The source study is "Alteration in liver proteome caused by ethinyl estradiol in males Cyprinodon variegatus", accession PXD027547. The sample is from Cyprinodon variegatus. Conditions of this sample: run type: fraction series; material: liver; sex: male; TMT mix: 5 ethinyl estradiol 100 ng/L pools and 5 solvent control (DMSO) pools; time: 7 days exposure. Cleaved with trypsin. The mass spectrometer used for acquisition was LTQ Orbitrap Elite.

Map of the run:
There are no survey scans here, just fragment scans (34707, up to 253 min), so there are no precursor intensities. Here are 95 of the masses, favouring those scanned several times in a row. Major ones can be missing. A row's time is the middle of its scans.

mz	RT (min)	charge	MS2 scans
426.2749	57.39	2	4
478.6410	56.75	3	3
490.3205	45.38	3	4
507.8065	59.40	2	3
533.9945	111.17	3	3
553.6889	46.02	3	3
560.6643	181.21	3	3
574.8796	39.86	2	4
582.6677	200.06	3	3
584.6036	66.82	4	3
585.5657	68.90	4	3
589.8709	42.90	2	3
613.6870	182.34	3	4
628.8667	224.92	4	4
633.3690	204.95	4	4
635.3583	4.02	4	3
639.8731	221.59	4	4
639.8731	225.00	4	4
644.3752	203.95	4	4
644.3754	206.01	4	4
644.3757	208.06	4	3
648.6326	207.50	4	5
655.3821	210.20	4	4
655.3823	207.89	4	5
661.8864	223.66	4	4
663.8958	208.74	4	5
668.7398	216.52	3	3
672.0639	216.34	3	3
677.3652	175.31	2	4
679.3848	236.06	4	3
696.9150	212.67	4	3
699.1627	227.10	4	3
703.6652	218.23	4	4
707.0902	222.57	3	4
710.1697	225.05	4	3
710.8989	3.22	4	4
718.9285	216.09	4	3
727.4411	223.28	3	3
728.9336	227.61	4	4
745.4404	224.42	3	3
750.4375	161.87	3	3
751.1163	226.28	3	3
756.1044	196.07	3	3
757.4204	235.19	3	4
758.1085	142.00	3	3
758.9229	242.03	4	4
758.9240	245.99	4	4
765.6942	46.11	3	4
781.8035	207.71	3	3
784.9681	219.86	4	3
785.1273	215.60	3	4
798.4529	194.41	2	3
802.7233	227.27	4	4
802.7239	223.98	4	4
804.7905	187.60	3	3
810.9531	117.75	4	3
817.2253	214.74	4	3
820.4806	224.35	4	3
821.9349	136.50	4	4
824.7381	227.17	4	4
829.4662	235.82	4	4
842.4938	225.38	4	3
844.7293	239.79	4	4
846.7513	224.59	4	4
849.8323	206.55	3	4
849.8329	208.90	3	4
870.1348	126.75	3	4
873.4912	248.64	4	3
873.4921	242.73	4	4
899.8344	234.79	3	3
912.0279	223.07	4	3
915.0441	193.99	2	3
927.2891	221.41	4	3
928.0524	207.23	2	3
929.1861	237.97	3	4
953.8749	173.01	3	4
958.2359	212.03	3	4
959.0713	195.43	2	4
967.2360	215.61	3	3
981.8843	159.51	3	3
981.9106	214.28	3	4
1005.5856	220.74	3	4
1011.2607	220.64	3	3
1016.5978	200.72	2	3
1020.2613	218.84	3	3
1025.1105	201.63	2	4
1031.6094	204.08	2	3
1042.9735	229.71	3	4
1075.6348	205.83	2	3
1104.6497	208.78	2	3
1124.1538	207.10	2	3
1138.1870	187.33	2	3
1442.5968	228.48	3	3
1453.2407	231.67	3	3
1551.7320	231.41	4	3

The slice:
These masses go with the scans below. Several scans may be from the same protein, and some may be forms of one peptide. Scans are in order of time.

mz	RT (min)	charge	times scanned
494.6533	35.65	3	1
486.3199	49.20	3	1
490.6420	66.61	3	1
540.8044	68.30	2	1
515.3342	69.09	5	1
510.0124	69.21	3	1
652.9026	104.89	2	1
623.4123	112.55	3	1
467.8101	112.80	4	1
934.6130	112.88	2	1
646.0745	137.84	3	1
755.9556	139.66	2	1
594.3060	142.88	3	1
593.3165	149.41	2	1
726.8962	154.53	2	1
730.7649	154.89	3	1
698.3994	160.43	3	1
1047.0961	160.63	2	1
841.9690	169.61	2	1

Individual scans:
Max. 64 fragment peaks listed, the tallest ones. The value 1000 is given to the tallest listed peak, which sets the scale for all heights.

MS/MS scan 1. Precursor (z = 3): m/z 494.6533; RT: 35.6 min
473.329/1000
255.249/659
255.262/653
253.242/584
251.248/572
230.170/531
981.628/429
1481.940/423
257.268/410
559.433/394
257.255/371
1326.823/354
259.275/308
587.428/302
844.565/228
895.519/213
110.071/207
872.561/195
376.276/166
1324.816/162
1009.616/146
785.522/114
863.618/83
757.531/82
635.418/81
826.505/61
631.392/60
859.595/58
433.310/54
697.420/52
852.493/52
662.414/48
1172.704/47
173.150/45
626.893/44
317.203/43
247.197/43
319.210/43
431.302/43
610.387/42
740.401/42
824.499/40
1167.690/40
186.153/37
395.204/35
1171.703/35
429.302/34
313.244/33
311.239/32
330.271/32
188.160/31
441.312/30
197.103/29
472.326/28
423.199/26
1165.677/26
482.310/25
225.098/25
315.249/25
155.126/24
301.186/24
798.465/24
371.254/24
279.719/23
Matched peaks:
mz,ion
376.276,y_1 +K(tmt)
473.329,y_2 +P
610.387,y_3 +H
697.420,y_4 +S
798.465,y_5 +T
895.519,y_6 +P
587.428,b_1 +(tmt)-K(tmt)
785.522,b_3 +PT
872.561,b_4 +S
1009.616,b_5 +H
559.433,a_1
757.531,a_3
844.565,a_4
981.628,a_5
1481.940,prec
423.199,internal PTSH
110.071,H immonium
230.170,intact tag
Leading candidate: (tmt)-K(tmt)PTSHPK(tmt)
How sure: 99%

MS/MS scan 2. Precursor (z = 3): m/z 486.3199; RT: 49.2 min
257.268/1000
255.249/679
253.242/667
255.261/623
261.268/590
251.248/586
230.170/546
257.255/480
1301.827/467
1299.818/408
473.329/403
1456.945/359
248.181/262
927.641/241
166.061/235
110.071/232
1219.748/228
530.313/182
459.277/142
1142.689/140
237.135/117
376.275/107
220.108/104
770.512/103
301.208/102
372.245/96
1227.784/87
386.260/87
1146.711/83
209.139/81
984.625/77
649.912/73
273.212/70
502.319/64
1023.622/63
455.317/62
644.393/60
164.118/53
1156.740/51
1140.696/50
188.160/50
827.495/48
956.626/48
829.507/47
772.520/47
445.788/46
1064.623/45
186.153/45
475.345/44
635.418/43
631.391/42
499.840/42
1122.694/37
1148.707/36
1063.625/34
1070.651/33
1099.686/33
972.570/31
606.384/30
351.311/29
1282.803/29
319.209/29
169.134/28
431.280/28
Matched peaks:
mz,ion
376.275,y_1 +K(tmt)
473.329,y_2 +P
927.641,y_4 +PK(tmt)
499.840,y_5++ +A
1156.740,y_7 +AS
301.208,b_1 +(tmt)-A
372.245,b_2 +A
459.277,b_3 +S
530.313,b_4 +A
984.625,b_6 +PK(tmt)
455.317,y_2-H2O
273.212,a_1
431.280,a_3
502.319,a_4
956.626,a_6
1456.945,prec
230.170,intact tag
Leading candidate: (tmt)-AASAPK(tmt)PK(tmt)
How sure: 90%

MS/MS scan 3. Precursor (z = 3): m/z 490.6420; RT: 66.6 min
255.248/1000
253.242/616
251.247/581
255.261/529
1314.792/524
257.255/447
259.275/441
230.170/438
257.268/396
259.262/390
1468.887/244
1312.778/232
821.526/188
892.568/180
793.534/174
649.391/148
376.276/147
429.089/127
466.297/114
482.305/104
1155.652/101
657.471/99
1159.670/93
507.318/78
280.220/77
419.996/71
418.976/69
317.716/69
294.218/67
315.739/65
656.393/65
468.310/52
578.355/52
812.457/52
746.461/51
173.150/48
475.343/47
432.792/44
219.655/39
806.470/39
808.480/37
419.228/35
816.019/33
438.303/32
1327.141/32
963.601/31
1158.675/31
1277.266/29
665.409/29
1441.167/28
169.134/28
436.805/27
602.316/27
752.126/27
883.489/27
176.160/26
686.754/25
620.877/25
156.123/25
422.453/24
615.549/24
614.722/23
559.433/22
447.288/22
Matched peaks:
mz,ion
376.276,y_1 +K(tmt)
507.318,y_2 +M
578.355,y_3 +A
649.391,y_4 +A
812.457,y_5 +Y
883.489,y_6 +A
294.218,b_1++ +(tmt)-K(tmt)
821.526,b_3 +AY
892.568,b_4 +A
963.601,b_5 +A
482.305,b_5++
559.433,a_1
793.534,a_3
230.170,intact tag
Leading candidate: (tmt)-K(tmt)AYAAMK(tmt)
How sure: 90%

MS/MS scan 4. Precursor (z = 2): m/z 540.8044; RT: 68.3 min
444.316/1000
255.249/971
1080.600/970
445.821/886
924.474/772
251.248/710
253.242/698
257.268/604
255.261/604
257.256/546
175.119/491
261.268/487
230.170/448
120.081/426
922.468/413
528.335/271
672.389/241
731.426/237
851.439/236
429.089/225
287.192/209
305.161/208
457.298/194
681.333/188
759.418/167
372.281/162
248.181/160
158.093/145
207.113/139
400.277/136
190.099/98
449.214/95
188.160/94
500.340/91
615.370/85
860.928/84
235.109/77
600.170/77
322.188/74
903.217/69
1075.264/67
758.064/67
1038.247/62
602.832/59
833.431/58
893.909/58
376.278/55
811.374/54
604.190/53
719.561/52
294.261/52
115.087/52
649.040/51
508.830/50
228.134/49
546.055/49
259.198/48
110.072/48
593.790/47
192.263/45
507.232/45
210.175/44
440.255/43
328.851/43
Matched peaks:
mz,ion
175.119,y_1 +R
322.188,y_2 +F
681.333,y_7
287.192,b_1 +(tmt)-G
400.277,b_2 +I
457.298,b_3 +G
528.335,b_4 +A
615.370,b_5 +S
672.389,b_6 +G
759.418,b_7 +S
158.093,y_1-NH3
305.161,y_2-NH3
449.214,y_4-NH3
259.198,a_1
372.281,a_2
500.340,a_4
731.426,a_7
1080.600,prec
120.081,F immonium
230.170,intact tag
Leading candidate: (tmt)-GIGASGSFR
How sure: 99%

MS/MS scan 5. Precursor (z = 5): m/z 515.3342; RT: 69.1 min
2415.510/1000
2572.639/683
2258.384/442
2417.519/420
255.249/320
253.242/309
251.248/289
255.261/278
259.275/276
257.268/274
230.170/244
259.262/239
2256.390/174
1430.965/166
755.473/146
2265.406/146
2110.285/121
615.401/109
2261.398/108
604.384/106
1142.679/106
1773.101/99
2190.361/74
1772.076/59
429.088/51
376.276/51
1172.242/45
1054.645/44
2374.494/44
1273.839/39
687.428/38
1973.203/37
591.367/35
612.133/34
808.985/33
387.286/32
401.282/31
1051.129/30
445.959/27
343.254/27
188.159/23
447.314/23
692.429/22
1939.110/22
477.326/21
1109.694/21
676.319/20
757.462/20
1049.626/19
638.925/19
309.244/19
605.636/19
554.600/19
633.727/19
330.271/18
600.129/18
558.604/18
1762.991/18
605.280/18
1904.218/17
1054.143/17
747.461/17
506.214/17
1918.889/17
Matched peaks:
mz,ion
376.276,y_1 +K(tmt)
447.314,y_2 +A
615.401,y_4 +PA
1430.965,y_7 +TK(tmt)K(tmt)
1772.076,y_10 +PED
591.367,y_10+++
343.254,b_1 +(tmt)-L
401.282,b_3++ +TK(tmt)
1142.679,b_6 +PED
2572.639,prec
230.170,intact tag
Leading candidate: (tmt)-LTK(tmt)PEDTK(tmt)K(tmt)PAAK(tmt)
How sure: 85%

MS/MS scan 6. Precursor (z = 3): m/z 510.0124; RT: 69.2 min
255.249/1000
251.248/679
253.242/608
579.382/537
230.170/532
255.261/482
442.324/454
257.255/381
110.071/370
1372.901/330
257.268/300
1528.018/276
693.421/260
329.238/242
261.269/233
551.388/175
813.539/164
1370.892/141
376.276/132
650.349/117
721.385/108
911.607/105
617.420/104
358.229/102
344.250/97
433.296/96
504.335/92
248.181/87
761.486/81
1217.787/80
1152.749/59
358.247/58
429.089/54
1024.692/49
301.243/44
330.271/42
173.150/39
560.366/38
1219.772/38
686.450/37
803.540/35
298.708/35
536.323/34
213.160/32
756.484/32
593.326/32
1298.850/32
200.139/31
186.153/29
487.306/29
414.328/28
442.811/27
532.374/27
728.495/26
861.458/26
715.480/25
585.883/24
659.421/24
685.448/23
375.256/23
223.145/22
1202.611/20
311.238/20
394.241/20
Matched peaks:
mz,ion
376.276,y_1 +K(tmt)
504.335,y_2 +Q
617.420,y_3 +L
813.539,y_5 +PV
358.229,b_1 +(tmt)-Q
715.480,b_2 +K(tmt)
358.247,b_2++
911.607,b_4 +PV
1024.692,b_5 +L
1152.749,b_6 +Q
487.306,y_2-NH3
1528.018,prec
230.170,intact tag
Leading candidate: (tmt)-QK(tmt)PVLQK(tmt)
How sure: 90%

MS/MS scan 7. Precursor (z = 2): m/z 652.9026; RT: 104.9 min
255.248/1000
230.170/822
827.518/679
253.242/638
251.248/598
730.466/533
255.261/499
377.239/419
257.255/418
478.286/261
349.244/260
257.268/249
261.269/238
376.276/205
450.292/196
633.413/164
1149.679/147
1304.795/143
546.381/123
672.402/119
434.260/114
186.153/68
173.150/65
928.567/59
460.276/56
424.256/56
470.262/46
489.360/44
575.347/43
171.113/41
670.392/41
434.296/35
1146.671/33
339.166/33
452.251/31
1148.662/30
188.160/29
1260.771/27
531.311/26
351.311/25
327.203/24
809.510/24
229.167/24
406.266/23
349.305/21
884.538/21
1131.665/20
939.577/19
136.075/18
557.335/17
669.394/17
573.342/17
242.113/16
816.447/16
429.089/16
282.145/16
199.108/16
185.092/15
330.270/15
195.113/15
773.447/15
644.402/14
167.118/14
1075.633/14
Matched peaks:
mz,ion
376.276,y_1 +K(tmt)
489.360,y_2 +L
546.381,y_3 +G
633.413,y_4 +S
730.466,y_5 +P
827.518,y_6 +P
928.567,y_7 +T
377.239,b_1 +(tmt)-F
478.286,b_2 +T
816.447,b_6
809.510,y_6-H2O
460.276,b_2-H2O
349.244,a_1
450.292,a_2
1304.795,prec
242.113,internal PSG
282.145,internal PPS
339.166,internal PPSG
452.251,internal PPSGL
230.170,intact tag
Leading candidate: (tmt)-FTPPSGLK(tmt)
How sure: 99%

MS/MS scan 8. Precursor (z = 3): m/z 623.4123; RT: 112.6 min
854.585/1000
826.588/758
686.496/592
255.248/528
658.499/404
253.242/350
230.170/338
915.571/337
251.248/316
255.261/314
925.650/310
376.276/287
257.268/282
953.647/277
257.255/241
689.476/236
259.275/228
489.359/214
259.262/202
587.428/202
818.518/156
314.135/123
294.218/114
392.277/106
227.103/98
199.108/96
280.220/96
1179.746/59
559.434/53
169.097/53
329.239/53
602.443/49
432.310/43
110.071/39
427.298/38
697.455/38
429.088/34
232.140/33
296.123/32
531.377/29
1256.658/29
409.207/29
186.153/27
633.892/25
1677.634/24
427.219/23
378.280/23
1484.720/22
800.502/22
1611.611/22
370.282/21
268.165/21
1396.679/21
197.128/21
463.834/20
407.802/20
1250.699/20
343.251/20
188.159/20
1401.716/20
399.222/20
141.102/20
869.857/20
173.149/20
Matched peaks:
mz,ion
376.276,y_1 +K(tmt)
489.359,y_2 +L
602.443,y_3 +L
689.476,y_4 +S
818.518,y_5 +E
915.571,y_6 +P
587.428,b_1 +(tmt)-K(tmt)
294.218,b_1++
686.496,b_2 +V
392.277,b_3++ +P
854.585,b_4 +A
953.647,b_5 +V
1179.746,b_7 +PE
633.892,b_8++ +S
800.502,y_5-H2O
559.434,a_1
658.499,a_2
826.588,a_4
141.102,internal PA-CO
169.097,internal PA
197.128,internal VP
199.108,internal PE-CO
227.103,internal PE
268.165,internal VPA
296.123,internal PES-H2O
314.135,internal PES
427.219,internal PESL
230.170,intact tag
Leading candidate: (tmt)-K(tmt)VPAVPESLLK(tmt)
How sure: 99%

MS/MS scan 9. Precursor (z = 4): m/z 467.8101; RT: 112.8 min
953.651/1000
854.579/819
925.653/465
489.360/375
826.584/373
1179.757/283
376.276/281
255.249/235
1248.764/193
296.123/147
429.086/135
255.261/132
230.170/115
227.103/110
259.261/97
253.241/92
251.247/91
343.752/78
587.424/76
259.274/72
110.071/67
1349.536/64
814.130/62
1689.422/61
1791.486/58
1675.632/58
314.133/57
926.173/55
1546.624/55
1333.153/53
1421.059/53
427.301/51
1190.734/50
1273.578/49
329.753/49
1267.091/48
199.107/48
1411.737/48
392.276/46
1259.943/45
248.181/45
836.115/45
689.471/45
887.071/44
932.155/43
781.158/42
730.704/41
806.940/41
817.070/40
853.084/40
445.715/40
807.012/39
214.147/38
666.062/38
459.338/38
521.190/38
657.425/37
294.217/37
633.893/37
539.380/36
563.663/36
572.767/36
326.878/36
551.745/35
Same neutral mass as scan 8, at another charge and at about the same time. Shared peaks include scan 8's b_3++, b_4, b_5, b_7, b_8++, y_1, y_2 and y_4.
Matched peaks:
mz,ion
376.276,y_1 +K(tmt)
489.360,y_2 +L
689.471,y_4 +SL
587.424,b_1 +(tmt)-K(tmt)
294.217,b_1++
343.752,b_2++ +V
392.276,b_3++ +P
854.579,b_4 +A
953.651,b_5 +V
1179.757,b_7 +PE
633.893,b_8++ +S
1248.764,b_8-H2O
826.584,a_4
925.653,a_5
199.107,internal PE-CO
227.103,internal PE
296.123,internal PES-H2O
314.133,internal PES
230.170,intact tag
Leading candidate: (tmt)-K(tmt)VPAVPESLLK(tmt)
How sure: 99%

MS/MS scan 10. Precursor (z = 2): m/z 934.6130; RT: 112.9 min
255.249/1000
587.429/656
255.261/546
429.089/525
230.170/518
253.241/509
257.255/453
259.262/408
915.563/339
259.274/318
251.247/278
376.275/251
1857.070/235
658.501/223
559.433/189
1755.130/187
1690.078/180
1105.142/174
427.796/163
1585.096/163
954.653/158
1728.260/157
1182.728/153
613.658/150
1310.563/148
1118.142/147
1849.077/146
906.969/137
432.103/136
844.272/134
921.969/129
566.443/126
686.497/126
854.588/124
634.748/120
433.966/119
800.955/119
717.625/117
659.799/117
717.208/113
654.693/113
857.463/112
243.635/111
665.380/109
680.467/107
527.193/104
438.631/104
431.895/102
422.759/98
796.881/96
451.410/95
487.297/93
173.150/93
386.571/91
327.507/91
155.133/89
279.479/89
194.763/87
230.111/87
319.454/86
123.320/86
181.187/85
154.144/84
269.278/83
The same neutral mass as scan 9, in a different charge state and at about the same time. The peaks in common include that scan's b_1, b_4 and y_1.
Matched peaks:
mz,ion
376.275,y_1 +K(tmt)
915.563,y_6
1182.728,y_9 +PAV
587.429,b_1 +(tmt)-K(tmt)
686.497,b_2 +V
854.588,b_4 +PA
559.433,a_1
658.501,a_2
230.170,intact tag
Leading candidate: (tmt)-K(tmt)VPAVPESLLK(tmt)
How sure: 98%

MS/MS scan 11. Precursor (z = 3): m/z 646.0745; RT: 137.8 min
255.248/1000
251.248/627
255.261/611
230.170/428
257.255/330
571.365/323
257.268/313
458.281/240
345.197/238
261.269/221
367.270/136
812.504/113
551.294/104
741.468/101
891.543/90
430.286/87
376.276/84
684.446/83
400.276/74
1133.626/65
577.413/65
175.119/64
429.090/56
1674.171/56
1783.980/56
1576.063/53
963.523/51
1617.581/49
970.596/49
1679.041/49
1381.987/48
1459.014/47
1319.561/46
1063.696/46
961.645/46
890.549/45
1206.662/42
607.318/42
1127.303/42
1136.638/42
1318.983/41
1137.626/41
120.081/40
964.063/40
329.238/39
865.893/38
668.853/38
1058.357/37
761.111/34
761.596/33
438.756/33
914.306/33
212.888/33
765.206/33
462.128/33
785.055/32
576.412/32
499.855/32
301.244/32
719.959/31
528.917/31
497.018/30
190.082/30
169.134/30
Matched peaks:
mz,ion
376.276,y_1 +K(tmt)
367.270,y_2++ +K(tmt)
961.645,y_4 +LD
345.197,b_1 +(tmt)-D
458.281,b_2 +I
571.365,b_3 +I
684.446,b_4 +I
812.504,b_5 +Q
430.286,a_2
230.170,intact tag
Leading candidate: (tmt)-DIIIQYLDK(tmt)K(tmt)
How sure: 98%

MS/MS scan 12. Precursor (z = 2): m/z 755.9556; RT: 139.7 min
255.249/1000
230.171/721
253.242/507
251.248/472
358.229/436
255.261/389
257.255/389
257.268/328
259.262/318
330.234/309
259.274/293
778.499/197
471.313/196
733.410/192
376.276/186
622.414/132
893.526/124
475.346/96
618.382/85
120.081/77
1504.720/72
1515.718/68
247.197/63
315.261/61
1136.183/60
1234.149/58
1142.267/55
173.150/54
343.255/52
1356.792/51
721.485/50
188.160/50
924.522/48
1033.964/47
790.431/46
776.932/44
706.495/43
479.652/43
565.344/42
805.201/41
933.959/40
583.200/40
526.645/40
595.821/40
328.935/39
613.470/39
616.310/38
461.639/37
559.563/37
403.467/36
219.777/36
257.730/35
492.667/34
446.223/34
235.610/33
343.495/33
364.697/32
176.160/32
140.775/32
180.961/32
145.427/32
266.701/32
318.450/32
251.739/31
Matched peaks:
mz,ion
376.276,y_1 +K(tmt)
475.346,y_2 +V
622.414,y_3 +F
721.485,y_4 +V
778.499,y_5 +G
893.526,y_6 +N(deam)
358.229,b_1 +(tmt)-Q
471.313,b_2 +I
618.382,b_3 +F
733.410,b_4 +N(deam)
790.431,b_5 +G
330.234,a_1
120.081,F immonium
230.171,intact tag
Leading candidate: (tmt)-QIFN(deam)GVFVK(tmt)
How sure: 99%

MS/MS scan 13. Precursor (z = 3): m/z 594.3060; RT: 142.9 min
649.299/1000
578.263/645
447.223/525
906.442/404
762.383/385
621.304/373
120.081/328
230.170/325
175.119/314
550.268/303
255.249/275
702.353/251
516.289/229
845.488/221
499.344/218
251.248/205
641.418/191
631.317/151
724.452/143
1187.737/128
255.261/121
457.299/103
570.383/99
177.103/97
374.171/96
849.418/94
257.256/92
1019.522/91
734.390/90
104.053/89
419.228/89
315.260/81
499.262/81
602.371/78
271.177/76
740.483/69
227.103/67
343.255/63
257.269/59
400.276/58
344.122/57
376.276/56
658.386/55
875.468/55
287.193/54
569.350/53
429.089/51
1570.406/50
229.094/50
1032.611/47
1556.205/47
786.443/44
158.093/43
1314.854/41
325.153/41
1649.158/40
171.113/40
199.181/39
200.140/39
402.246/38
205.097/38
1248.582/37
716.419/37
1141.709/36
Matched peaks:
mz,ion
175.119,y_1 +R
402.246,y_3 +NI
516.289,y_4 +N
631.317,y_5 +D
702.353,y_6 +A
849.418,y_7 +F
906.442,y_8 +G
1019.522,y_9 +L
287.193,b_1 +(tmt)-G
447.223,b_2 +C(cam)
578.263,b_3 +M
649.299,b_4 +A
762.383,b_5 +L
875.468,b_6 +L
158.093,y_1-NH3
271.177,y_2-NH3
499.262,y_4-NH3
419.228,a_2
550.268,a_3
621.304,a_4
734.390,a_5
171.113,internal LG
177.103,internal GF-CO
205.097,internal GF
229.094,internal NN
344.122,internal DNN
104.053,M immonium
120.081,F immonium
230.170,intact tag
Leading candidate: (tmt)-GC(cam)MALLGFADNNIR
How sure: 99%

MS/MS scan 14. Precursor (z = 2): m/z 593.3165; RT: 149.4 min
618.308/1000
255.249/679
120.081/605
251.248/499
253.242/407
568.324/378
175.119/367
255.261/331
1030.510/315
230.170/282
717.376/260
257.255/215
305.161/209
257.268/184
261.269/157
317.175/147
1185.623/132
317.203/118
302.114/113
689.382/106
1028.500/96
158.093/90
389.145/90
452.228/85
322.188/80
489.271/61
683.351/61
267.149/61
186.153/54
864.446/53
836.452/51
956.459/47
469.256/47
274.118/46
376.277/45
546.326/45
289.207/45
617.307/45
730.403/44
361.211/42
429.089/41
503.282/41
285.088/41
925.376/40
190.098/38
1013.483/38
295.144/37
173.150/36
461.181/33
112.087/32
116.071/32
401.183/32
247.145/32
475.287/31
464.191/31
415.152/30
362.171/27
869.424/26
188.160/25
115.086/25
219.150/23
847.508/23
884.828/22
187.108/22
Matched peaks:
mz,ion
175.119,y_1 +R
322.188,y_2 +F
469.256,y_3 +F
568.324,y_4 +V
683.351,y_5 +D
869.424,y_6 +W
317.203,b_1 +(tmt)-S
503.282,b_2 +W
618.308,b_3 +D
717.376,b_4 +V
864.446,b_5 +F
158.093,y_1-NH3
305.161,y_2-NH3
452.228,y_3-NH3
289.207,a_1
475.287,a_2
689.382,a_4
836.452,a_5
1185.623,prec
219.150,internal VF-CO
247.145,internal VF
267.149,internal FF-CO
274.118,internal WD-CO
295.144,internal FF
302.114,internal WD
362.171,internal DVF
401.183,internal WDV
112.087,R-NH3 immonium
120.081,F immonium
230.170,intact tag
Leading candidate: (tmt)-SWDVFFR
How sure: 99%

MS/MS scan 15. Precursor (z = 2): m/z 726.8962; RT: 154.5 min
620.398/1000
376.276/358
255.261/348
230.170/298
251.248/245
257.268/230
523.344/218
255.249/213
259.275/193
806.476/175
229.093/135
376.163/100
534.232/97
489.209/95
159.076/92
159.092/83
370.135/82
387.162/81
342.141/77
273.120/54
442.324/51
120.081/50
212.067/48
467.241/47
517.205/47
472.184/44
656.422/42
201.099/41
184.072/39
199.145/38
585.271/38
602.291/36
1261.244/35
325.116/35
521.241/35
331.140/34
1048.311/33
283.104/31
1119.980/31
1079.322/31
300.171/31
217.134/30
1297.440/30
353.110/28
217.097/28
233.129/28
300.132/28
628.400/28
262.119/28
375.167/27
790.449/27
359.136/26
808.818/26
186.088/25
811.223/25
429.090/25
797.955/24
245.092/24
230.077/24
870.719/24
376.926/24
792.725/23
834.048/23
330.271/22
Matched peaks:
mz,ion
376.276,y_1 +K(tmt)
523.344,y_2 +F
620.398,y_3 +P
806.476,y_4 +W
159.076,b_2 +SA
273.120,b_3 +N
387.162,b_4 +N
534.232,b_5 +F
370.135,b_4-NH3
517.205,b_5-NH3
186.088,internal AN
201.099,internal NN-CO
229.093,internal NN
262.119,internal NF
300.132,internal ANN
300.171,internal LW
376.163,internal NNF
120.081,F immonium
159.092,W immonium
230.170,intact tag
Leading candidate: SANNFLWPFK(tmt)
How sure: 99%

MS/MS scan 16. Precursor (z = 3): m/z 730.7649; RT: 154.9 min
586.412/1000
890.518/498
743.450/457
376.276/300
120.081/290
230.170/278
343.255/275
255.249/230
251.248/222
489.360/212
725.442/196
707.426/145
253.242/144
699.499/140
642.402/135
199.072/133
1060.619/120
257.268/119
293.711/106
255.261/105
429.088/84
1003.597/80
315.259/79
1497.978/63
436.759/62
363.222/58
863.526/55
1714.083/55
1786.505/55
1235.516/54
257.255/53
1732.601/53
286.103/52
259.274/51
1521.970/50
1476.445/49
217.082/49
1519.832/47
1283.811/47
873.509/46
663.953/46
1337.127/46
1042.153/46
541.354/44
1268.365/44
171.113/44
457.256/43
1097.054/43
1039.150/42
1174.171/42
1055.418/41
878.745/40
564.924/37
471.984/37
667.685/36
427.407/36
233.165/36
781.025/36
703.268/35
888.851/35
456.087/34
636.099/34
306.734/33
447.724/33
Matched peaks:
mz,ion
376.276,y_1 +K(tmt)
489.360,y_2 +L
586.412,y_3 +P
293.711,y_3++
699.499,y_4 +L
343.255,b_1 +(tmt)-L
541.354,b_3 +PT
642.402,b_4 +T
743.450,b_5 +T
890.518,b_6 +F
1003.597,b_7 +I
1060.619,b_8 +G
725.442,b_5-H2O
315.259,a_1
171.113,internal IG
199.072,internal SE-H2O
217.082,internal SE
120.081,F immonium
230.170,intact tag
Leading candidate: (tmt)-LPTTTFIGGSESALPLK(tmt)
How sure: 99%

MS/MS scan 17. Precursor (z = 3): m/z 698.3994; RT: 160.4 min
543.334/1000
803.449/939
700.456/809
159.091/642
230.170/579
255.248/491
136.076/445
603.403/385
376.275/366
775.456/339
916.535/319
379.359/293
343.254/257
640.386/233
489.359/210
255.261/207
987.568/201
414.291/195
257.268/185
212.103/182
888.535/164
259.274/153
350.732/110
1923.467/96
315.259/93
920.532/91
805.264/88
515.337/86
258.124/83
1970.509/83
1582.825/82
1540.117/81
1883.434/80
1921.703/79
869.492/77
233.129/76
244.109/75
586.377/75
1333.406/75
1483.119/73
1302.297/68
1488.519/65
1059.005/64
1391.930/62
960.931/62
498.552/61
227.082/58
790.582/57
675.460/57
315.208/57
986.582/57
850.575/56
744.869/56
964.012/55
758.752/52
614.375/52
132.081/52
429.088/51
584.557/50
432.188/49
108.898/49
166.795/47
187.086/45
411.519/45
Matched peaks:
mz,ion
376.275,y_1 +K(tmt)
489.359,y_2 +L
603.403,y_3 +N
700.456,y_4 +P
350.732,y_4++
920.532,y_6 +GY
343.254,b_1 +(tmt)-I
414.291,b_2 +A
543.334,b_3 +E
640.386,b_4 +P
803.449,b_5 +Y
916.535,b_6 +I
987.568,b_7 +A
586.377,y_3-NH3
315.259,a_1
515.337,a_3
775.456,a_5
888.535,a_6
212.103,internal PN
244.109,internal WG
258.124,internal AW
432.188,internal GYPN
136.076,Y immonium
159.091,W immonium
230.170,intact tag
Leading candidate: (tmt)-IAEPYIAWGYPNLK(tmt)
How sure: 99%

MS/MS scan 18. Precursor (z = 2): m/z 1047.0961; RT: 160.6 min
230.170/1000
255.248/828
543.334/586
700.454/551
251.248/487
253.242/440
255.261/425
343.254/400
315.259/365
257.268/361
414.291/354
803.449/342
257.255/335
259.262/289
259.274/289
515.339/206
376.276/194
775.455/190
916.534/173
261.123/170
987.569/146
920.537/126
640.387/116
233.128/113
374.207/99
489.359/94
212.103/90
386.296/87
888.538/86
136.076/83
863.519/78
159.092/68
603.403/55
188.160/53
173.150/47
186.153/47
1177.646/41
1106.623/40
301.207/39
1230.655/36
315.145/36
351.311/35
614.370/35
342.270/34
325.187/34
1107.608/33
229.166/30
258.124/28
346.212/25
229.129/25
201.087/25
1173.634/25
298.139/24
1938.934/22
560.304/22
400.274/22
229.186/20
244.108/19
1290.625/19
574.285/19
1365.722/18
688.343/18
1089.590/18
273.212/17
The same neutral mass as scan 17, in a different charge state and at about the same time. The peaks in common include scan 17's b_5, b_6, b_7, y_1, y_2, y_3, y_4 and y_6.
Matched peaks:
mz,ion
376.276,y_1 +K(tmt)
489.359,y_2 +L
603.403,y_3 +N
700.454,y_4 +P
863.519,y_5 +Y
920.537,y_6 +G
1106.623,y_7 +W
1177.646,y_8 +A
343.254,b_1 +(tmt)-I
414.291,b_2 +A
543.334,b_3 +E
640.387,b_4 +P
803.449,b_5 +Y
916.534,b_6 +I
987.569,b_7 +A
1089.590,y_7-NH3
315.259,a_1
386.296,a_2
515.339,a_3
775.455,a_5
888.538,a_6
201.087,internal AE
212.103,internal PN
233.128,internal PY-CO
244.108,internal WG
258.124,internal AW
261.123,internal PY
298.139,internal AEP
315.145,internal AWG
325.187,internal PNL
374.207,internal PYI
688.343,internal PYIAWG
136.076,Y immonium
159.092,W immonium
230.170,intact tag
Leading candidate: (tmt)-IAEPYIAWGYPNLK(tmt)
How sure: 99%

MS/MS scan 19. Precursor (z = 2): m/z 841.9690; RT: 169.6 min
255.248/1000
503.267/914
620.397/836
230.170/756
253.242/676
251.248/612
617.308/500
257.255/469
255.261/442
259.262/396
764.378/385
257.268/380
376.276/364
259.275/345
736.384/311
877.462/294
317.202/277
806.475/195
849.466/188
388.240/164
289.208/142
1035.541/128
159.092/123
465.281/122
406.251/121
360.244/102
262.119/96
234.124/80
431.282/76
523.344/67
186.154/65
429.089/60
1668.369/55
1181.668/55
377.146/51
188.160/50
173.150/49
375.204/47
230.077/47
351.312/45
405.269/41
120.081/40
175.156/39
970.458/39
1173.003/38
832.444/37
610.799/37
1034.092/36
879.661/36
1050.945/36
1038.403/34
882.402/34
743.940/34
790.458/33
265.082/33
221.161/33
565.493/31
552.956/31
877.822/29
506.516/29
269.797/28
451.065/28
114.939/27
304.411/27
Compared with scan 15, the neutral mass is about 230.15 Da heavier. Shared peaks include that scan's y_1, y_2, y_3 and y_4. Moved by the same mass: scan 15's b_3 to 503.267, b_4 to 617.308, b_5 to 764.378.
Matched peaks:
mz,ion
376.276,y_1 +K(tmt)
523.344,y_2 +F
620.397,y_3 +P
806.475,y_4 +W
317.202,b_1 +(tmt)-S
388.240,b_2 +A
503.267,b_3 +N(deam)
617.308,b_4 +N
764.378,b_5 +F
877.462,b_6 +L
289.208,a_1
360.244,a_2
736.384,a_5
849.466,a_6
375.204,internal NFL
377.146,internal N(deam)NF
120.081,F immonium
159.092,W immonium
230.170,intact tag
Leading candidate: (tmt)-SAN(deam)NFLWPFK(tmt)
How sure: 95%

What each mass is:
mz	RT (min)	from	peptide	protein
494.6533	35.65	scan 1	(tmt)-K(tmt)PTSHPK(tmt)	H1.0 linker histone (A0A3Q2C803)
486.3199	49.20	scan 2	(tmt)-AASAPK(tmt)PK(tmt)	H1.0 linker histone (A0A3Q2C803)
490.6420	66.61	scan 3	(tmt)-K(tmt)AYAAMK(tmt)	Large ribosomal subunit protein uL30 (A0A3Q2CRE4)
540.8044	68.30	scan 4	(tmt)-GIGASGSFR	H1.0 linker histone (A0A3Q2C803)
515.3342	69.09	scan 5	(tmt)-LTK(tmt)PEDTK(tmt)K(tmt)PAAK(tmt)	H1.0 linker histone (A0A3Q2C803)
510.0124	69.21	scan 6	(tmt)-QK(tmt)PVLQK(tmt)	2-oxoglutarate dehydrogenase complex component E1 (A0A3Q2CMN0)
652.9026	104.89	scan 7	(tmt)-FTPPSGLK(tmt)	Zgc:162396 (A0A3Q2EH43)
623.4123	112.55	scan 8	(tmt)-K(tmt)VPAVPESLLK(tmt)	Large ribosomal subunit protein uL30 (A0A3Q2CRE4)
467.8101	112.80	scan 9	(tmt)-K(tmt)VPAVPESLLK(tmt)	Large ribosomal subunit protein uL30 (A0A3Q2CRE4)
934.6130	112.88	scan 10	(tmt)-K(tmt)VPAVPESLLK(tmt)	Large ribosomal subunit protein uL30 (A0A3Q2CRE4)
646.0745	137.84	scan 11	(tmt)-DIIIQYLDK(tmt)K(tmt)	Zgc:162396 (A0A3Q2EH43)
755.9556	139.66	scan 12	(tmt)-QIFN(deam)GVFVK(tmt)	Large ribosomal subunit protein uL30 (A0A3Q2CRE4)
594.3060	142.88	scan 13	(tmt)-GC(cam)MALLGFADNNIR	Zgc:162396 (A0A3Q2EH43)
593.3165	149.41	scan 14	(tmt)-SWDVFFR	2-oxoglutarate dehydrogenase complex component E1 (A0A3Q2CMN0)
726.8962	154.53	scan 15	SANNFLWPFK(tmt)	Large ribosomal subunit protein uL30 (A0A3Q2CRE4)
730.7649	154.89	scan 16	(tmt)-LPTTTFIGGSESALPLK(tmt)	2-oxoglutarate dehydrogenase complex component E1 (A0A3Q2CMN0)
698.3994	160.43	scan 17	(tmt)-IAEPYIAWGYPNLK(tmt)	Large ribosomal subunit protein uL30 (A0A3Q2CRE4)
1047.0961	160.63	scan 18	(tmt)-IAEPYIAWGYPNLK(tmt)	Large ribosomal subunit protein uL30 (A0A3Q2CRE4)
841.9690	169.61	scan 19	(tmt)-SAN(deam)NFLWPFK(tmt)	Large ribosomal subunit protein uL30 (A0A3Q2CRE4)

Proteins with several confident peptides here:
- Scans 1, 2, 4 and 5: 4 peptides of H1.0 linker histone (A0A3Q2C803). These scans cover residues 18-24 and 83-112 of its 194 residues.
- Scans 3, 8, 9, 10, 12, 15, 17, 18 and 19: 5 peptides of Large ribosomal subunit protein uL30 (A0A3Q2CRE4). These scans cover residues 7-17, 20-26, 113-121, 132-145 and 200-209 of its 245 residues.
- Scans 6, 14 and 16: 3 peptides of 2-oxoglutarate dehydrogenase complex component E1 (A0A3Q2CMN0). These scans cover residues 81-87, 207-223 and 552-558 of its 1041 residues.
- Scans 7, 11 and 13: 3 peptides of Zgc:162396 (A0A3Q2EH43). These scans cover residues 20-37 and 134-147 of its 272 residues.